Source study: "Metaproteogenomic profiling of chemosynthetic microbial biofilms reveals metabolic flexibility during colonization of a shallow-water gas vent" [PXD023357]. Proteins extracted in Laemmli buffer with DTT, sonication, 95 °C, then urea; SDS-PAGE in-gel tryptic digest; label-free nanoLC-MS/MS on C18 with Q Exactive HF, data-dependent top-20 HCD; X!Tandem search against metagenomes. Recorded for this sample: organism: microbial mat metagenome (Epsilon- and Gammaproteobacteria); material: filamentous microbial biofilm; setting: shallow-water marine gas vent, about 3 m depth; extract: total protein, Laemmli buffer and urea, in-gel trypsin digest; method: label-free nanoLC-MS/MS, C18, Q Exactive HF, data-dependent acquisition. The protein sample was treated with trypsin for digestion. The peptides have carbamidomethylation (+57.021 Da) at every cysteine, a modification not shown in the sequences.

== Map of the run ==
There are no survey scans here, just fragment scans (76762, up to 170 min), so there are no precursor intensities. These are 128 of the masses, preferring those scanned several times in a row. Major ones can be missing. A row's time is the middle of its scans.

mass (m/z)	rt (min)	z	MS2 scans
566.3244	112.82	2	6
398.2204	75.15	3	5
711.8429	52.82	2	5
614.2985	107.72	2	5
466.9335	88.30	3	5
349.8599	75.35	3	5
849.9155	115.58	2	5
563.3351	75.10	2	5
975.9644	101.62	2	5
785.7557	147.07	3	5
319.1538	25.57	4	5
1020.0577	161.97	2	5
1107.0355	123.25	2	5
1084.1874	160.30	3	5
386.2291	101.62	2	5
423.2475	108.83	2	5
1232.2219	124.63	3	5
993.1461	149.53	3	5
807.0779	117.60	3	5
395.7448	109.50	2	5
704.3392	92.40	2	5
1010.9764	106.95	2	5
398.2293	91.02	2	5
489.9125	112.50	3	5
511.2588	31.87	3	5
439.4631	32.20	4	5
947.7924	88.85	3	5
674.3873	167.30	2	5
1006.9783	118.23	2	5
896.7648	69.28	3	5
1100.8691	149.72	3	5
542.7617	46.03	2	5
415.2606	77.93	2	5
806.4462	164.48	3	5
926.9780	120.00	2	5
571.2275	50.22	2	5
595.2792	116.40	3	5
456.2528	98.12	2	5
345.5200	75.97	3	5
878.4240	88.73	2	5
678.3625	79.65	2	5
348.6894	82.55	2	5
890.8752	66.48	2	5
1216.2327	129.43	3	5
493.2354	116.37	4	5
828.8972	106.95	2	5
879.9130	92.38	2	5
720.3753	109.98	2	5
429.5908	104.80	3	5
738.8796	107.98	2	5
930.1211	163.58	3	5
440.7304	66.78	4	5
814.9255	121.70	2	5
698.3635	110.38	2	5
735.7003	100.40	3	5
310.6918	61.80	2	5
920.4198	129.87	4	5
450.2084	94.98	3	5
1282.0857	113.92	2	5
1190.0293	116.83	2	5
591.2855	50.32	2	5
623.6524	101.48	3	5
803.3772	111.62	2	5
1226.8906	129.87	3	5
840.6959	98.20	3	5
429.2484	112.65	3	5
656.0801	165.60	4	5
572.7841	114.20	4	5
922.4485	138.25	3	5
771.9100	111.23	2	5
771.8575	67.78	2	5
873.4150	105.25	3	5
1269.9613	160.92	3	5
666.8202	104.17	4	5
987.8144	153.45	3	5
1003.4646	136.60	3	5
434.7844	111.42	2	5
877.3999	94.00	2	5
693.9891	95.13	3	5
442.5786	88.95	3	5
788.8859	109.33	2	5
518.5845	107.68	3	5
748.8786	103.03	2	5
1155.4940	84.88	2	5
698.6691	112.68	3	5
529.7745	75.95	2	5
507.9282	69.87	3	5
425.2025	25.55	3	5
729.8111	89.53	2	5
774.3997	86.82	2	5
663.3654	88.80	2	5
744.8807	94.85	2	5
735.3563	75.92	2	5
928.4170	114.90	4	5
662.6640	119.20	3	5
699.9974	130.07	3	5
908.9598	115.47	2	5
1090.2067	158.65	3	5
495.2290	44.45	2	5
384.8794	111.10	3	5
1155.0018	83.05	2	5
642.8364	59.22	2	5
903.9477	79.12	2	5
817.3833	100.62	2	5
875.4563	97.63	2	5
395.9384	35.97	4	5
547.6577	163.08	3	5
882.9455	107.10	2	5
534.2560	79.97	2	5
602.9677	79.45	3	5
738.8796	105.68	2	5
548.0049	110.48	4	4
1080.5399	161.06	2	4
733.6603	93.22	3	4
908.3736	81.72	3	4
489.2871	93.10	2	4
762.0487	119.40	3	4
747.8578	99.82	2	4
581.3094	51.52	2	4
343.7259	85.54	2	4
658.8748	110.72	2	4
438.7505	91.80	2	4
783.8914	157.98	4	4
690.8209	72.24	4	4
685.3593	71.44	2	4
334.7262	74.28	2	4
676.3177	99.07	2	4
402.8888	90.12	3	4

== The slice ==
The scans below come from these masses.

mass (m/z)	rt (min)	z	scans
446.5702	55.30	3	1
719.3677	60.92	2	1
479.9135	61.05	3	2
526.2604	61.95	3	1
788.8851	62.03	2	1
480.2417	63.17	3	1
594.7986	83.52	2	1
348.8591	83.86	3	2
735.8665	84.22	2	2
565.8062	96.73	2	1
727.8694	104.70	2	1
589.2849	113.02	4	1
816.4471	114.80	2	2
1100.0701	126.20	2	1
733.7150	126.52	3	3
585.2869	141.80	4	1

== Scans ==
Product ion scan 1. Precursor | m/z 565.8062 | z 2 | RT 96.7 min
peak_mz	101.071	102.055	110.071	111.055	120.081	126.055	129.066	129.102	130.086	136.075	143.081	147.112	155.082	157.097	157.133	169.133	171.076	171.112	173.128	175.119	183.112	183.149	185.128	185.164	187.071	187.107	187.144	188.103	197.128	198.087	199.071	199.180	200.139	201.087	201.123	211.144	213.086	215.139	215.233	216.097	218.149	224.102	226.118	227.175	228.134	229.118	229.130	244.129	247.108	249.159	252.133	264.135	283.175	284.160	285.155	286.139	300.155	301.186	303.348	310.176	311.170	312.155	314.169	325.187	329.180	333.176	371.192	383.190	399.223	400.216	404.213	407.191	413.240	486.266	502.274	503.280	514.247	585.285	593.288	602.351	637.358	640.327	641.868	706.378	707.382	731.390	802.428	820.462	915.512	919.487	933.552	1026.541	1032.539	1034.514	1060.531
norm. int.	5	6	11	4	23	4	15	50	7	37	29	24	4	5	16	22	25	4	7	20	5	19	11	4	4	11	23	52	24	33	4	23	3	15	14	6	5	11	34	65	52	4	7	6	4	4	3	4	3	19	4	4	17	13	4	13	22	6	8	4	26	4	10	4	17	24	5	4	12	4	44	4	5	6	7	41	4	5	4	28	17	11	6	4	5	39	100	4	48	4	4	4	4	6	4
Suggested sequence: NTLAEVVADAK [99%]
Marked peaks: 102.06 = imm. E; 129.10 = y1-H2O; 130.09 = y1-NH3; 147.11 = y1; 157.13 = internal-LA-CO; 171.11 = internal-VA; 185.13 = internal-LA; 187.07 = internal-AD; 187.14 = internal-TL-CO; 188.10 = a2; 197.13 = internal-TL-H2O; 198.09 = b2-H2O; 199.07 = b2-NH3; 200.14 = y2-H2O; 201.09 = internal-AE; 201.12 = y2-NH3; 215.14 = internal-TL; 216.10 = b2; 218.15 = y2; 229.12 = internal-EV; 286.14 = internal-VAD; 300.16 = internal-AEV; 301.19 = a3; 311.17 = b3-H2O; 312.16 = b3-NH3; 314.17 = internal-LAE; 329.18 = b3; 333.18 = y3; 383.19 = b4-NH3; 399.22 = internal-AEVV; 400.22 = b4; 404.21 = y4; 413.24 = internal-LAEV; 503.28 = y5; 602.35 = y6; 731.39 = y7; 802.43 = y8; 915.51 = y9

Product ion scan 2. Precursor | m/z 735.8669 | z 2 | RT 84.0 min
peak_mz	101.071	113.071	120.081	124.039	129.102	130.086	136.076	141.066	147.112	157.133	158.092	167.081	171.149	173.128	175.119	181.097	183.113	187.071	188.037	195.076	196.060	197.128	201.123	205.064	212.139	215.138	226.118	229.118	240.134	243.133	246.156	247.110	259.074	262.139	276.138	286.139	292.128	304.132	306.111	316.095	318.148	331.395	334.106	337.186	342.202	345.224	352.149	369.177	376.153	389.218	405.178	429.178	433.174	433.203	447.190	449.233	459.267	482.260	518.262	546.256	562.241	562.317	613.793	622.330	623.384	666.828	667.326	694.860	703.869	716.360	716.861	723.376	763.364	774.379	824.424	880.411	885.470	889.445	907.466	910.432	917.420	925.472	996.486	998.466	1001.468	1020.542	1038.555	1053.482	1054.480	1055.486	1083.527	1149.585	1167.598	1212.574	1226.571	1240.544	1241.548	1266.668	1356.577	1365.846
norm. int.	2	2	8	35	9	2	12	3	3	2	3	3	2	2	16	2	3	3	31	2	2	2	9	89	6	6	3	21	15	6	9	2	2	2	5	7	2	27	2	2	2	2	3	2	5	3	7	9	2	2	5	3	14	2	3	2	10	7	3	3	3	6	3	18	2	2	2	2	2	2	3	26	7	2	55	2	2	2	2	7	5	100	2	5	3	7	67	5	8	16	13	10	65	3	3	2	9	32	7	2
Suggested sequence: GM(+15.99)VELTTTYNVAR [99%]
Marked peaks: 136.08 = imm. Y; 141.07 = b2-CH4SO; 158.09 = y1-NH3; 175.12 = y1; 197.13 = internal-LT-H2O; 205.06 = b2; 215.14 = internal-LT; 240.13 = b3-CH4SO; 243.13 = internal-EL; 246.16 = y2; 247.11 = internal-M(+15.99)V; 276.14 = a3; 304.13 = b3; 342.20 = internal-VEL; 345.22 = y3; 369.18 = b4-CH4SO; 376.15 = internal-M(+15.99)VE; 405.18 = a4; 433.17 = b4; 459.27 = y4; 482.26 = b5-CH4SO; 518.26 = a5; 546.26 = b5; 622.33 = y5; 703.87 = precursor-CH4SO(2+); 723.38 = y6; 824.42 = y7; 907.47 = y8-H2O; 925.47 = y8; 1020.54 = y9-H2O; 1038.56 = y9; 1149.59 = y10-H2O; 1167.60 = y10; 1266.67 = y11
Further peaks fit a co-eluting peptide: LDGEGSFSIEEER/2 at m/z 734.33, with 229.12 = b2; 286.14 = b3; 433.20 = y3; 562.24 = y4; 1053.48 = y9

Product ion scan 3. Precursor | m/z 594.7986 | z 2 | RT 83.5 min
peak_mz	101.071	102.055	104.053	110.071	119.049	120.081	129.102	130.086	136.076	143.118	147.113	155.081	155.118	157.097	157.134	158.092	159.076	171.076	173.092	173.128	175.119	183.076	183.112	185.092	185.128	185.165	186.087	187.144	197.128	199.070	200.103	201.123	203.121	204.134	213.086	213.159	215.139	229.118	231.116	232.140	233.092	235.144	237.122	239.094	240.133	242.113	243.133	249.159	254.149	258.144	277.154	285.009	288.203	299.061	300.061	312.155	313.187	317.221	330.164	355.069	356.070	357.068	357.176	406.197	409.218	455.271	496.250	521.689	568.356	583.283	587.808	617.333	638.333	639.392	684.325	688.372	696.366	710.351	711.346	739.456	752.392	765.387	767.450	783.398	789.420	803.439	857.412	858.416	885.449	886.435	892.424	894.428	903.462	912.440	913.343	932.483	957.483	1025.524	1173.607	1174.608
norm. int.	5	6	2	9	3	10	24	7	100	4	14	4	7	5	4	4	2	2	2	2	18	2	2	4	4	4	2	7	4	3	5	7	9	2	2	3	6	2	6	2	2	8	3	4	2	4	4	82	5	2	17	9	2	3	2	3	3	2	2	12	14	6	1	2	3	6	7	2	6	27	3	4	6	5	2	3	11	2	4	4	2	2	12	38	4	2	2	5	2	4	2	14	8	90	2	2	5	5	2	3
Suggested sequence: YIESLSSYAR [80%]; alternatively YLESLSSYAR [20%]
These differ only by I and L, which have the same mass.
Marked peaks for the leading candidate: 102.06 = imm. E; 136.08 = imm. Y; 158.09 = y1-NH3; 173.13 = internal-SL-CO; 175.12 = y1; 183.11 = internal-SL-H2O; 201.12 = internal-SL; 215.14 = internal-IE-CO; 243.13 = internal-IE; 249.16 = a2; 277.15 = b2; 312.16 = internal-IES-H2O; 330.16 = internal-IES; 406.20 = b3; 409.22 = y3; 496.25 = y4; 583.28 = y5; 696.37 = y6; 765.39 = y7-H2O; 783.40 = y7; 894.43 = y8-H2O; 912.44 = y8; 1025.52 = y9

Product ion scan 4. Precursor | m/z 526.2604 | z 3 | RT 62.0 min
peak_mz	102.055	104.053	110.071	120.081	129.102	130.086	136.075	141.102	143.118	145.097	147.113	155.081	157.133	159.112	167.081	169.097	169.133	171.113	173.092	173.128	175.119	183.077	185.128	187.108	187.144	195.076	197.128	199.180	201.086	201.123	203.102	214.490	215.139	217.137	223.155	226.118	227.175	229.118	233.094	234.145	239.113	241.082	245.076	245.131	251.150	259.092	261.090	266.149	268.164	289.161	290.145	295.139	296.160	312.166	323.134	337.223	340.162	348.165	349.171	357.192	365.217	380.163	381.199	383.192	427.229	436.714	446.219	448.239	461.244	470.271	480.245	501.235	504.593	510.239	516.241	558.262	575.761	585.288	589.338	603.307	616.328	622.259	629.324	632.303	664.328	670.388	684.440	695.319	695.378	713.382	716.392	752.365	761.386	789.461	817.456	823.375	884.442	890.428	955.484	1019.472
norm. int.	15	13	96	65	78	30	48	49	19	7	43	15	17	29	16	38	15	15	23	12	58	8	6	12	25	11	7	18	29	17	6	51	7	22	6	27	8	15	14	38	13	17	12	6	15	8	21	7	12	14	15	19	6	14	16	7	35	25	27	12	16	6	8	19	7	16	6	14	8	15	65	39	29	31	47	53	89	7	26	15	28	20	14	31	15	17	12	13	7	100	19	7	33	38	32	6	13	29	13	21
Suggested sequence: EALLMEEGDKNATR [99%]
Marked peaks: 102.06 = a1; 104.05 = imm. M; 173.09 = a2; 175.12 = y1; 183.08 = b2-H2O; 201.09 = b2; 296.16 = b3-H2O; 381.20 = y7(2+); 436.71 = y8-H2O(2+); 461.24 = y4; 501.24 = y9-H2O(2+); 510.24 = y9(2+); 575.76 = y10(2+); 589.34 = y5; 632.30 = y11(2+); 761.39 = y7; 890.43 = y8; 1019.47 = y9

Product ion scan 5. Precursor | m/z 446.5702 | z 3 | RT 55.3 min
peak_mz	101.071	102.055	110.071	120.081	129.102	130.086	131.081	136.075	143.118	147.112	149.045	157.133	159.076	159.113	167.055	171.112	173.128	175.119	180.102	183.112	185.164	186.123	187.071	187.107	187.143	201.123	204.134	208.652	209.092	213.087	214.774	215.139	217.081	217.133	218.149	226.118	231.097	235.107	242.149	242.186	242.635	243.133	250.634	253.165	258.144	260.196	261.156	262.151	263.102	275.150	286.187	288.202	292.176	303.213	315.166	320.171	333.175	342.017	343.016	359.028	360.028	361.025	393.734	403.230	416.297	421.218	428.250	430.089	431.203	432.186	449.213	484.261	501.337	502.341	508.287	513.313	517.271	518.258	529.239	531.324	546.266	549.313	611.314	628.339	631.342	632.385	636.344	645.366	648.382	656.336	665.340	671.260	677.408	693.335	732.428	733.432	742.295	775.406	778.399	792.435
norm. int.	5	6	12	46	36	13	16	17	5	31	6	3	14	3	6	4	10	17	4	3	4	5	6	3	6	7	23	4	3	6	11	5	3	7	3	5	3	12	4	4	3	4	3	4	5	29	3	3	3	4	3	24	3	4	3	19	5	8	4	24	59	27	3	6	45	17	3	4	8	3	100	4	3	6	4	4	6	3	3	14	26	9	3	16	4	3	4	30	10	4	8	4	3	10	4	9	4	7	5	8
Suggested sequence: RYEPFNDIRK [99%]
Marked peaks: 102.06 = imm. E; 120.08 = imm. F; 129.10 = y1-H2O; 130.09 = y1-NH3; 136.08 = imm. Y; 147.11 = y1; 208.65 = y3(2+); 286.19 = y2-NH3; 292.18 = a2; 303.21 = y2; 320.17 = b2; 416.30 = y3; 421.22 = a3; 431.20 = b3-H2O; 432.19 = b3-NH3; 449.21 = b3; 513.31 = y4-H2O; 529.24 = b4-NH3; 531.32 = y4; 546.27 = b4; 628.34 = y5-NH3; 645.37 = y5; 665.34 = a5; 693.34 = b5; 775.41 = y6-NH3; 792.44 = y6

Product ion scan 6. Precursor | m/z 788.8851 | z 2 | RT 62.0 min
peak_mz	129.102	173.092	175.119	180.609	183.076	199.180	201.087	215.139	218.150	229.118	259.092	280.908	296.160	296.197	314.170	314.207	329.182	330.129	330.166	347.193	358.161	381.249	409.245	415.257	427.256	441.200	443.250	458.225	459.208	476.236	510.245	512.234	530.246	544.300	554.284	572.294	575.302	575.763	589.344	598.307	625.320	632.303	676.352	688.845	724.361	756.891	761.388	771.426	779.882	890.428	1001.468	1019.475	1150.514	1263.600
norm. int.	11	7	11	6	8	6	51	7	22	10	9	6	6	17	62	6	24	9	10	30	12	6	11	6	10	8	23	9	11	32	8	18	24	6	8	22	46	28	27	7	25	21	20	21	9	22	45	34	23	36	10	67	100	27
Same neutral mass as scan 4, in a different charge state and at about the same time. Recurring here: that scan's y1, y5, y7, y8, y9, y9(2+), y10(2+) and y11(2+).
Suggested sequence: EALLMEEGDKNATR [99%]
Marked peaks: 173.09 = a2; 175.12 = y1; 183.08 = b2-H2O; 201.09 = b2; 259.09 = internal-EE; 296.16 = b3-H2O; 314.17 = b3; 409.25 = b4-H2O; 427.26 = b4; 510.25 = y9(2+); 575.76 = y10(2+); 589.34 = y5; 632.30 = y11(2+); 688.85 = y12(2+); 724.36 = y13(2+); 761.39 = y7; 779.88 = precursor-H2O(2+); 890.43 = y8; 1001.47 = y9-H2O; 1019.48 = y9; 1150.51 = y10; 1263.60 = y11

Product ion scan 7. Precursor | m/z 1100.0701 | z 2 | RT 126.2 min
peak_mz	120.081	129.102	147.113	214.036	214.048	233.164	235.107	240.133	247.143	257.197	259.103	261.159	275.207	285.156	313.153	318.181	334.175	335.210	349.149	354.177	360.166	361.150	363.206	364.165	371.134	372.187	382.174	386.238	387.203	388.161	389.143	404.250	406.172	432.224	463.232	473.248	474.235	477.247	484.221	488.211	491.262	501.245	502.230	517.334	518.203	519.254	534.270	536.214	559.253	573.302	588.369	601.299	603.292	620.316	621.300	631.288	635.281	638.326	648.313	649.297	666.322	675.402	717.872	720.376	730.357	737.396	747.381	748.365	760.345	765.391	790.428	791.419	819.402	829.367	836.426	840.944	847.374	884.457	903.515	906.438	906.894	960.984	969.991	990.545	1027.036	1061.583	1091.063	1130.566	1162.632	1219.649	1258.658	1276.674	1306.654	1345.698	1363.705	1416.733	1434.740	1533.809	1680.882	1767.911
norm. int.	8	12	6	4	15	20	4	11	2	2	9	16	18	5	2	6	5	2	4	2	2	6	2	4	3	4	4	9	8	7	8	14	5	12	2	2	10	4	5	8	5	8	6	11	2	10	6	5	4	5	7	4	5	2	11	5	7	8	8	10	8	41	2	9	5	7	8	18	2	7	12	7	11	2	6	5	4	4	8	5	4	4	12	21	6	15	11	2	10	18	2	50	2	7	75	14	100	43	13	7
Suggested sequence: FLGNSFVASGGTASLDSAIEKK [99%]
Marked peaks: 120.08 = imm. F; 129.10 = y1-H2O; 147.11 = y1; 233.16 = a2; 235.11 = internal-SF; 247.14 = internal-FV; 257.20 = y2-H2O; 259.10 = internal-GNS; 261.16 = b2; 275.21 = y2; 285.16 = internal-LGN; 318.18 = b3; 334.18 = internal-SFV; 349.15 = internal-NSF; 372.19 = internal-LGNS; 386.24 = y3-H2O; 404.25 = y3; 406.17 = internal-GNSF; 432.22 = b4; 491.26 = a5; 501.25 = b5-H2O; 502.23 = b5-NH3; 517.33 = y4; 519.25 = b5; 573.30 = y11-NH3(2+); 588.37 = y5; 638.33 = a6; 648.31 = b6-H2O; 649.30 = b6-NH3; 666.32 = b6; 675.40 = y6; 717.87 = y15(2+); 737.40 = a7; 747.38 = b7-H2O; 748.37 = b7-NH3; 765.39 = b7; 790.43 = y7; 819.40 = b8-NH3; 836.43 = b8; 840.94 = y17(2+); 884.46 = y18(2+); 903.52 = y8; 906.44 = b9-NH3; 960.98 = y20-H2O(2+); 969.99 = y20(2+); 990.55 = y9; 1061.58 = y10; 1091.06 = precursor-H2O(2+); 1162.63 = y11; 1219.65 = y12; 1258.66 = y13-H2O; 1276.67 = y13; 1345.70 = y14-H2O; 1363.71 = y14; 1416.73 = y15-H2O; 1434.74 = y15; 1533.81 = y16; 1680.88 = y17; 1767.91 = y18

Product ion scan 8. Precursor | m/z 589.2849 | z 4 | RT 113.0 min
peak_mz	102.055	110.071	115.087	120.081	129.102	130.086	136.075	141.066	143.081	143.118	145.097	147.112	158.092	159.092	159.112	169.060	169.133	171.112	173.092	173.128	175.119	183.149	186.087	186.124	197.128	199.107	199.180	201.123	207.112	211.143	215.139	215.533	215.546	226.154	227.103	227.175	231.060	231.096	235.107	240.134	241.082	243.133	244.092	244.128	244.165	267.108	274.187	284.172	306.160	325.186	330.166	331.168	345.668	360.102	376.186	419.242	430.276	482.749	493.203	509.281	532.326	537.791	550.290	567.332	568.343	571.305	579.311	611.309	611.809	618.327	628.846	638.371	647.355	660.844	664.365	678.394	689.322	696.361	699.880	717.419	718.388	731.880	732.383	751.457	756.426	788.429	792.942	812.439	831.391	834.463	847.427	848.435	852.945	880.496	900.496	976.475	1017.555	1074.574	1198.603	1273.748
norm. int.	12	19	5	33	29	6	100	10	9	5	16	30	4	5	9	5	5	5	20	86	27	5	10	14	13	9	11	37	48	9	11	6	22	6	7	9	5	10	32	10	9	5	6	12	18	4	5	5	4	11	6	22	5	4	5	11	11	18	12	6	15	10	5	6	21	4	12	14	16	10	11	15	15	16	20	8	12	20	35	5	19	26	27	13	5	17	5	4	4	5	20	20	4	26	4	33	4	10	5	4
Suggested sequence: YAANDDELAAVM(+15.99)GHEIAHALAR [99%]
Marked peaks: 102.06 = imm. E; 110.07 = imm. H; 136.08 = imm. Y; 158.09 = y1-NH3; 175.12 = y1; 207.11 = a2; 235.11 = b2; 284.17 = y5(2+); 360.10 = internal-DDE; 430.28 = y4; 509.28 = y9(2+); 537.79 = y10(2+); 567.33 = y5; 579.31 = y11-CH4SO(2+); 611.31 = y11(2+); 611.81 = y11(2+) 13C; 628.85 = y12-CH4SO(2+); 638.37 = y6; 660.84 = y12(2+); 664.37 = y13-CH4SO(2+); 696.36 = y13(2+); 699.88 = y14-CH4SO(2+); 731.88 = y14(2+); 732.38 = y14(2+) 13C; 751.46 = y7; 756.43 = y15-CH4SO(2+); 788.43 = y15(2+); 852.95 = y16(2+); 880.50 = y8; 1017.56 = y9; 1074.57 = y10

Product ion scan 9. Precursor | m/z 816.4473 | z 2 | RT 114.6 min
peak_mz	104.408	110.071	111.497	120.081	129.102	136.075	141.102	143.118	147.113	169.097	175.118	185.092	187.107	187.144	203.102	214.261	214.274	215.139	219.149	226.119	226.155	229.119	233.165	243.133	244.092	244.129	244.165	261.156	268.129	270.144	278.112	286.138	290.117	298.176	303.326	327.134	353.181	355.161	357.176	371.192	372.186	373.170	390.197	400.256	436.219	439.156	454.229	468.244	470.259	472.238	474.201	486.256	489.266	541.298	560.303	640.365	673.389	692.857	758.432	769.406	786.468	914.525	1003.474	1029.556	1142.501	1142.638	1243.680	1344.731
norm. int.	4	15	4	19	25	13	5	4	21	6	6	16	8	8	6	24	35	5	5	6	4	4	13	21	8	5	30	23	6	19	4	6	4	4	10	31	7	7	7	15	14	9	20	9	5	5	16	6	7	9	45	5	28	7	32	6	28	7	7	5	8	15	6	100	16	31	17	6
Suggested sequence: VSTTTLN(+0.98)GAILAVENK [99%]
Marked peaks: 129.10 = y1-H2O; 147.11 = y1; 169.10 = b2-H2O; 185.09 = internal-TT-H2O; 187.11 = b2; 187.14 = internal-TL-CO; 203.10 = internal-TT; 215.14 = internal-TL; 229.12 = internal-LN(+0.98); 244.09 = internal-EN; 244.13 = y2-NH3; 261.16 = y2; 270.14 = b3-H2O; 286.14 = internal-LN(+0.98)G; 357.18 = internal-LN(+0.98)GA; 371.19 = b4-H2O; 372.19 = y3-H2O; 373.17 = y3-NH3; 390.20 = y3; 472.24 = b5-H2O; 489.27 = y4; 560.30 = y5; 673.39 = y6; 786.47 = y7; 914.53 = y9; 1029.56 = y10; 1142.64 = y11; 1243.68 = y12; 1344.73 = y13

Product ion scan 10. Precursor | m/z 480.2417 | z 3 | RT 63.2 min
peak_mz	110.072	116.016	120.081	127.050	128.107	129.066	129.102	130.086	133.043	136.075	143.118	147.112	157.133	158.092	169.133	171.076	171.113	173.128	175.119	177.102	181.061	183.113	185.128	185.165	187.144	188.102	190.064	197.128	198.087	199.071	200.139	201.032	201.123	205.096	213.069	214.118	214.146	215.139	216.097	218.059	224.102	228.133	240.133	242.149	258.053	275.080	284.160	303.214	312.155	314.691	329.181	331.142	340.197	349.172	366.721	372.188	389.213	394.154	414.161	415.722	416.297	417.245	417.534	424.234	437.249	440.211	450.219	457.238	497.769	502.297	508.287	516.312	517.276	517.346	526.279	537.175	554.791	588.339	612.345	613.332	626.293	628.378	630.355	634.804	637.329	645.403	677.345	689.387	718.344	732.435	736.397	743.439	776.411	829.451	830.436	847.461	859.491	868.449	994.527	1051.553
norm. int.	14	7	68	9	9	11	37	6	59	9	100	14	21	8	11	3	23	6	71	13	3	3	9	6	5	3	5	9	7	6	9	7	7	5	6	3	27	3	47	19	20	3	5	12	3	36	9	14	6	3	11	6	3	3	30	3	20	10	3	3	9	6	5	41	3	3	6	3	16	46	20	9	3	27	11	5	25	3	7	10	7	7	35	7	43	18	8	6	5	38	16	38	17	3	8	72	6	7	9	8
Suggested sequence: GLCGGFN(+0.98)SQTIKR [99%]
Marked peaks: 120.08 = imm. F; 133.04 = imm. C(cam); 143.12 = a2; 158.09 = y1-NH3; 171.11 = b2; 175.12 = y1; 177.10 = internal-GF-CO; 187.14 = internal-TI-CO; 188.10 = internal-SQ-CO; 190.06 = internal-CG-CO; 197.13 = internal-TI-H2O; 198.09 = internal-SQ-H2O; 200.14 = y3-NH3(2+); 205.10 = internal-GF; 215.14 = internal-TI; 216.10 = internal-SQ; 218.06 = internal-CG; 275.08 = internal-CGG; 303.21 = y2; 314.69 = y5-NH3(2+); 331.14 = b3; 366.72 = y6(2+); 415.72 = y7-NH3(2+); 416.30 = y3; 424.23 = y7(2+); 497.77 = y8(2+); 517.28 = y9-H2O(2+); 517.35 = y4; 526.28 = y9(2+); 554.79 = y10(2+); 626.29 = y11-NH3(2+); 628.38 = y5-NH3; 634.80 = y11(2+); 645.40 = y5; 732.44 = y6; 829.45 = y7-H2O; 830.44 = y7-NH3; 847.46 = y7; 994.53 = y8; 1051.55 = y9

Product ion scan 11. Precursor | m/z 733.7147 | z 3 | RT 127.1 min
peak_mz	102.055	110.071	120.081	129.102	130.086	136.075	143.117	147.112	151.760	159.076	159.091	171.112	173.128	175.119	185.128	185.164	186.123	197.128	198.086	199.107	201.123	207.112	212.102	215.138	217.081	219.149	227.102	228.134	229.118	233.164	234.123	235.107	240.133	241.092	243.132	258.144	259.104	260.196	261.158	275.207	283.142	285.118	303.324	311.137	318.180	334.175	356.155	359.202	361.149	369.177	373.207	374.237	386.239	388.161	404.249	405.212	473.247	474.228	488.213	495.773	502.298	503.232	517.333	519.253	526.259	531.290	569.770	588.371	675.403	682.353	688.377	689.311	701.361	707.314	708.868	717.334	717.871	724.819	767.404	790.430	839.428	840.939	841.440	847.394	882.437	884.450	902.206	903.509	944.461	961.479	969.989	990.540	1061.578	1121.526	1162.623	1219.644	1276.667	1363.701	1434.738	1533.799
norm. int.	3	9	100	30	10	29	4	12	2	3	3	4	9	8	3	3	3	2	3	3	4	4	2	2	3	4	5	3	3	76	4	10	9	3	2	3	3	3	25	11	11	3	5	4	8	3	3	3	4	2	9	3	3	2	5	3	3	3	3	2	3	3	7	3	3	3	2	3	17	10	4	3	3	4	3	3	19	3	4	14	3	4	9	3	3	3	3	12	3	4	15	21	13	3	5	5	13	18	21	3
The same neutral mass as scan 7, at another charge. Recurring here: that scan's y13, y14, y15, y15(2+), y16, y17(2+), y18(2+) and y20(2+).
Suggested sequence: FLGNSFVASGGTASLDSAIEKK [99%]
Marked peaks: 102.06 = imm. E; 120.08 = imm. F; 129.10 = y1-H2O; 130.09 = y1-NH3; 143.12 = internal-LG-CO; 147.11 = y1; 159.08 = internal-AS; 171.11 = internal-LG; 173.13 = internal-SL-CO; 185.13 = internal-AI; 201.12 = internal-SL; 207.11 = internal-SF-CO; 215.14 = internal-IE-CO; 229.12 = internal-LD; 233.16 = a2; 235.11 = internal-SF; 240.13 = internal-EK-H2O; 241.09 = internal-GNS-H2O; 243.13 = internal-IE; 258.14 = internal-EK; 259.10 = internal-GNS; 261.16 = b2; 275.21 = y2; 318.18 = b3; 334.18 = internal-SFV; 373.21 = internal-TASL; 386.24 = y3-H2O; 404.25 = y3; 405.21 = internal-SFVA; 495.77 = y9(2+); 517.33 = y4; 519.25 = b5; 531.29 = y10(2+); 588.37 = y5; 675.40 = y6; 682.35 = y14(2+); 708.87 = y15-H2O(2+); 717.87 = y15(2+); 767.40 = y16(2+); 790.43 = y7; 840.94 = y17(2+); 841.44 = y17(2+) 13C; 884.45 = y18(2+); 903.51 = y8; 961.48 = y20-NH3(2+); 969.99 = y20(2+); 990.54 = y9; 1061.58 = y10; 1121.53 = b12-NH3; 1162.62 = y11; 1219.64 = y12; 1276.67 = y13; 1363.70 = y14; 1434.74 = y15; 1533.80 = y16

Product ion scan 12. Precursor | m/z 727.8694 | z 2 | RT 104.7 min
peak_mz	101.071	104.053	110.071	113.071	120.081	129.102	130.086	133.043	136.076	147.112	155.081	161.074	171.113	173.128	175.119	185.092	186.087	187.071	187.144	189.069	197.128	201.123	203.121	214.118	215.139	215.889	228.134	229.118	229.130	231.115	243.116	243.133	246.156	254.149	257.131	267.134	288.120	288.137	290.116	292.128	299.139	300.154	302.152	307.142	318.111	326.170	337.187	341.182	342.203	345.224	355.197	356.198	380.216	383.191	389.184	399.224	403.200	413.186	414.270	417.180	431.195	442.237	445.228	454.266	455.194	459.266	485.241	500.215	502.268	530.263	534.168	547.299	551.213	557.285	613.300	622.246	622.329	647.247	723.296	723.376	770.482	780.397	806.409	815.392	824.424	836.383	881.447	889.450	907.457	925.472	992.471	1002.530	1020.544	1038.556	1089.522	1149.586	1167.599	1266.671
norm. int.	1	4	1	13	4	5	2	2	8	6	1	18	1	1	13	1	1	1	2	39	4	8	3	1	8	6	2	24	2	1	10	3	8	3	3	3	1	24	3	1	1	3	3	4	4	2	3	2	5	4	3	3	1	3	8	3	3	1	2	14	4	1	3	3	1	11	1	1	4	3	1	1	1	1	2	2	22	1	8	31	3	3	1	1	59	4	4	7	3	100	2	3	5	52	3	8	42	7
Relative to scan 2, this peptide measures about 15.99 Da lighter. Recurring here: scan 2's y4, y5, y6, y7, y8, y9, y10 and y11. Shifted by that mass: scan 2's b2 to 189.07, b3 to 288.14, b4 to 417.18, b5 to 530.26.
Suggested sequence: GMVELTTTYNVAR [99%]
Marked peaks: 104.05 = imm. M; 136.08 = imm. Y; 161.07 = a2; 171.11 = internal-VA; 175.12 = y1; 187.14 = internal-LT-CO; 189.07 = b2; 197.13 = internal-LT-H2O; 201.12 = internal-VE-CO; 203.12 = internal-MV-CO; 214.12 = internal-NV; 215.14 = internal-LT; 229.12 = internal-VE; 229.13 = y2-NH3; 231.12 = internal-MV; 243.13 = internal-EL; 246.16 = y2; 288.14 = b3; 342.20 = internal-VEL; 345.22 = y3; 389.18 = a4; 417.18 = b4; 442.24 = y4-NH3; 445.23 = internal-ELTT; 459.27 = y4; 502.27 = a5; 530.26 = b5; 613.30 = b6-H2O; 622.33 = y5; 723.38 = y6; 806.41 = y7-H2O; 815.39 = b8-H2O; 824.42 = y7; 907.46 = y8-H2O; 925.47 = y8; 1020.54 = y9-H2O; 1038.56 = y9; 1149.59 = y10-H2O; 1167.60 = y10; 1266.67 = y11

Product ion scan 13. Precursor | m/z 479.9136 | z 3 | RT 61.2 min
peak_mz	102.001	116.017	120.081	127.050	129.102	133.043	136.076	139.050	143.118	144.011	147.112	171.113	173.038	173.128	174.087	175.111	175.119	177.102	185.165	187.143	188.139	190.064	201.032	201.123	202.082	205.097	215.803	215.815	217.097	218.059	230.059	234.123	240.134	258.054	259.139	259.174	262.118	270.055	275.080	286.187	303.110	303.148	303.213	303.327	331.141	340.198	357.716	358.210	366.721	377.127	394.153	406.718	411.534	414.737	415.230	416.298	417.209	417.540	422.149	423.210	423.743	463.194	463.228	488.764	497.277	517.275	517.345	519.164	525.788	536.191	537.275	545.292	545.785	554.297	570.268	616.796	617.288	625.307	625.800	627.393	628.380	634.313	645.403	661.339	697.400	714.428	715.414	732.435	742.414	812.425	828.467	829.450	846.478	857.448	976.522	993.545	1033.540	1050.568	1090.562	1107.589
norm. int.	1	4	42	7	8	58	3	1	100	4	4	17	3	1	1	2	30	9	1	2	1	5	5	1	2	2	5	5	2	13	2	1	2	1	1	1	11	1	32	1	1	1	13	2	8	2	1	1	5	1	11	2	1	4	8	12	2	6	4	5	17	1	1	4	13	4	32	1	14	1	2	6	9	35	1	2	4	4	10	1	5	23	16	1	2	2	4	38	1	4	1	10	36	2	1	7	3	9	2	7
Compared with scan 10, the neutral mass is about 0.98 Da lighter. The peaks in common include scan 10's b3, y1, y2, y3, y4, y5, y6 and y6(2+). Moved by the same mass, divided by the ion's charge: that scan's y7 to 846.48, y7(2+) to 423.74, y8 to 993.55, y8(2+) to 497.28, y9 to 1050.57.
Suggested sequence: GLCGGFNSQTIKR [99%]
Marked peaks: 120.08 = imm. F; 133.04 = imm. C(cam); 143.12 = a2; 171.11 = b2; 174.09 = internal-NS-CO; 175.12 = y1; 177.10 = internal-GF-CO; 190.06 = internal-CG-CO; 202.08 = internal-NS; 205.10 = internal-GF; 218.06 = internal-CG; 234.12 = internal-FN-CO; 259.17 = y4(2+); 262.12 = internal-FN; 275.08 = internal-CGG; 286.19 = y2-NH3; 303.15 = a3; 303.21 = y2; 331.14 = b3; 357.72 = y6-H2O(2+); 358.21 = y6-NH3(2+); 366.72 = y6(2+); 414.74 = y7-H2O(2+); 415.23 = y7-NH3(2+); 416.30 = y3; 422.15 = internal-CGGF; 423.21 = y11(3+); 423.74 = y7(2+); 488.76 = y8-NH3(2+); 497.28 = y8(2+); 517.28 = y9-NH3(2+); 517.35 = y4; 525.79 = y9(2+); 545.29 = y10-H2O(2+); 545.79 = y10-NH3(2+); 554.30 = y10(2+); 625.31 = y11-H2O(2+); 625.80 = y11-NH3(2+); 627.39 = y5-H2O; 628.38 = y5-NH3; 634.31 = y11(2+); 645.40 = y5; 714.43 = y6-H2O; 715.41 = y6-NH3; 732.44 = y6; 828.47 = y7-H2O; 829.45 = y7-NH3; 846.48 = y7; 976.52 = y8-NH3; 993.55 = y8; 1033.54 = y9-NH3; 1050.57 = y9; 1090.56 = y10-NH3; 1107.59 = y10

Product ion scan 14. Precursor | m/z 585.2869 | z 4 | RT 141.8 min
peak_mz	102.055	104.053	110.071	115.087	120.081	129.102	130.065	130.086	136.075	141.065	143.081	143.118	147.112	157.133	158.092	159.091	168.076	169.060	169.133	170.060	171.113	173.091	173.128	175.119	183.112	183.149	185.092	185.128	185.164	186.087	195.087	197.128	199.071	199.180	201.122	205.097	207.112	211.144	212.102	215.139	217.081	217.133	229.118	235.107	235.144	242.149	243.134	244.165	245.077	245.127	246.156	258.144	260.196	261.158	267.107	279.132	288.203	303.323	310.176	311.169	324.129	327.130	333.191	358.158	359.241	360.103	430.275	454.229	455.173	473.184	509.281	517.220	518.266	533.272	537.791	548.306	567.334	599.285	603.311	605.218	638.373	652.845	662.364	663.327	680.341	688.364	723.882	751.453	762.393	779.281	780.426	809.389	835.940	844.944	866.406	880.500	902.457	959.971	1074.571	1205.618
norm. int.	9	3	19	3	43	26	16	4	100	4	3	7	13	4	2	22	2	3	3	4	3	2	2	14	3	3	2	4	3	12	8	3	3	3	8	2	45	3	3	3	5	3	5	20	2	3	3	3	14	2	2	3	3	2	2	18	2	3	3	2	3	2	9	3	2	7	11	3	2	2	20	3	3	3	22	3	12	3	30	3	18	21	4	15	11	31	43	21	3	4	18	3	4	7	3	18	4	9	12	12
Against scan 8, this peptide measures about 15.99 Da lighter. The peaks in common include scan 8's y4, y5, y6, y7, y8, y9(2+), y10 and y10(2+). Moved by the same mass, divided by the ion's charge: that scan's y11(2+) to 603.31, y12(2+) to 652.85, y13(2+) to 688.36, y14(2+) to 723.88, y15(2+) to 780.43.
Suggested sequence: YAANDDELAAVMGHEIAHALAR [99%]
Marked peaks: 102.06 = imm. E; 104.05 = imm. M; 110.07 = imm. H; 115.09 = internal-AA-CO; 136.08 = imm. Y; 143.08 = internal-AA; 143.12 = internal-AV-CO; 157.13 = internal-LA-CO; 158.09 = y1-NH3; 171.11 = internal-AV; 175.12 = y1; 185.13 = internal-LA; 186.09 = internal-AN; 195.09 = internal-GH; 207.11 = a2; 215.14 = internal-EL-CO; 217.08 = internal-DE-CO; 235.11 = b2; 242.15 = internal-AAV; 243.13 = internal-EL; 245.08 = internal-DE; 246.16 = y2; 267.11 = internal-HE; 324.13 = internal-GHE; 358.16 = internal-DEL; 359.24 = y3; 360.10 = internal-DDE; 430.28 = y4; 455.17 = internal-MGHE; 473.18 = internal-DDEL; 509.28 = y9(2+); 537.79 = y10(2+); 567.33 = y5; 603.31 = y11(2+); 638.37 = y6; 652.85 = y12(2+); 688.36 = y13(2+); 723.88 = y14(2+); 751.45 = y7; 779.28 = b7; 780.43 = y15(2+); 835.94 = y16-H2O(2+); 844.94 = y16(2+); 880.50 = y8; 902.46 = y17(2+); 959.97 = y18(2+); 1074.57 = y10; 1205.62 = y11

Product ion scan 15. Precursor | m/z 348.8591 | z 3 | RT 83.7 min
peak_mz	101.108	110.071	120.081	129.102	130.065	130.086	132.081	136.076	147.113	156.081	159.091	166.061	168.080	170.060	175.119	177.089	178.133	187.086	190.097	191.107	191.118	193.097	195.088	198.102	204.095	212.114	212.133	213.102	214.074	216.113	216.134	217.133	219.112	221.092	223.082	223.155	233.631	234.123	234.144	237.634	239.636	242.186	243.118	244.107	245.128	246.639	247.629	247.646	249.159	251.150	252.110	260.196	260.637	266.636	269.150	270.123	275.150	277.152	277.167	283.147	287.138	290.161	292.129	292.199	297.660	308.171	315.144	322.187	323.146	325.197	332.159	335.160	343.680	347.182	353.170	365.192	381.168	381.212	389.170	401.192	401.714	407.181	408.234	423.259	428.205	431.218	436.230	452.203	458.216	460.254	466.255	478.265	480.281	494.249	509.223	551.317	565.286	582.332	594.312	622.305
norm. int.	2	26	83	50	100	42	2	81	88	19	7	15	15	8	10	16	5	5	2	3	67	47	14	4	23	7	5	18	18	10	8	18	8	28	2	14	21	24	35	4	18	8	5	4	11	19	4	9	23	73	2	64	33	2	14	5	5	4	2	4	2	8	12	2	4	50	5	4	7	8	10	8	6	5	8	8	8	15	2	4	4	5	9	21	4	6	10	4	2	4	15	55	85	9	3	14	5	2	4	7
Suggested sequence: LHGWAGYIK [99%]
Marked peaks: 101.11 = imm. K; 110.07 = imm. H; 129.10 = y1-H2O; 130.09 = y1-NH3; 136.08 = imm. Y; 147.11 = y1; 159.09 = imm. W; 212.13 = y3(2+); 223.16 = a2; 242.19 = y2-H2O; 247.63 = b4(2+); 251.15 = b2; 260.20 = y2; 283.15 = b5(2+); 290.16 = b3-H2O; 292.13 = internal-AGY; 308.17 = b3; 315.14 = internal-GWA; 381.17 = internal-HGW; 423.26 = y3; 452.20 = internal-HGWA; 466.26 = a4; 480.28 = y4; 494.25 = b4; 551.32 = y5; 565.29 = b5; 594.31 = a6; 622.31 = b6

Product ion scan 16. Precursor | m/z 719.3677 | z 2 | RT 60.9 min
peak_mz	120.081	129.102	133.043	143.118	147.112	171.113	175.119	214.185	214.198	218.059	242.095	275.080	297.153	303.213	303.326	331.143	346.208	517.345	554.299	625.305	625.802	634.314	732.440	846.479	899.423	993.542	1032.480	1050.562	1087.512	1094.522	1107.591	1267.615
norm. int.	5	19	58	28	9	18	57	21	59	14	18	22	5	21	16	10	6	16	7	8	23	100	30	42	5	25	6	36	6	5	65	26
Same neutral mass as scan 13, at another charge and at about the same time. The peaks in common include that scan's y4, y6, y7, y8, y9, y10, y10(2+) and y11(2+).
Suggested sequence: GLCGGFNSQTIKR [99%]
Marked peaks: 120.08 = imm. F; 133.04 = imm. C(cam); 143.12 = a2; 171.11 = b2; 175.12 = y1; 218.06 = internal-CG; 275.08 = internal-CGG; 303.21 = y2; 331.14 = b3; 517.35 = y4; 554.30 = y10(2+); 625.31 = y11-H2O(2+); 625.80 = y11-NH3(2+); 634.31 = y11(2+); 732.44 = y6; 846.48 = y7; 993.54 = y8; 1050.56 = y9; 1107.59 = y10; 1267.62 = y11

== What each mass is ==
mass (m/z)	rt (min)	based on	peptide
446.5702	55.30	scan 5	RYEPFNDIRK
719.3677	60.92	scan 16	GLCGGFNSQTIKR
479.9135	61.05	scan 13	GLCGGFNSQTIKR
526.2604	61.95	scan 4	EALLMEEGDKNATR
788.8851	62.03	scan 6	EALLMEEGDKNATR
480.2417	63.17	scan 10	GLCGGFN(+0.98)SQTIKR
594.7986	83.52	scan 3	YIESLSSYAR (I or L uncertain)
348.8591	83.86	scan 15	LHGWAGYIK
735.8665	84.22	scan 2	GM(+15.99)VELTTTYNVAR
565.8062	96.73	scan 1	NTLAEVVADAK
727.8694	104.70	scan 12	GMVELTTTYNVAR
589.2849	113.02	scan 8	YAANDDELAAVM(+15.99)GHEIAHALAR
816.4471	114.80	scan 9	VSTTTLN(+0.98)GAILAVENK
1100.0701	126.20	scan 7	FLGNSFVASGGTASLDSAIEKK
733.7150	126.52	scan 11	FLGNSFVASGGTASLDSAIEKK
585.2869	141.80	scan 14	YAANDDELAAVMGHEIAHALAR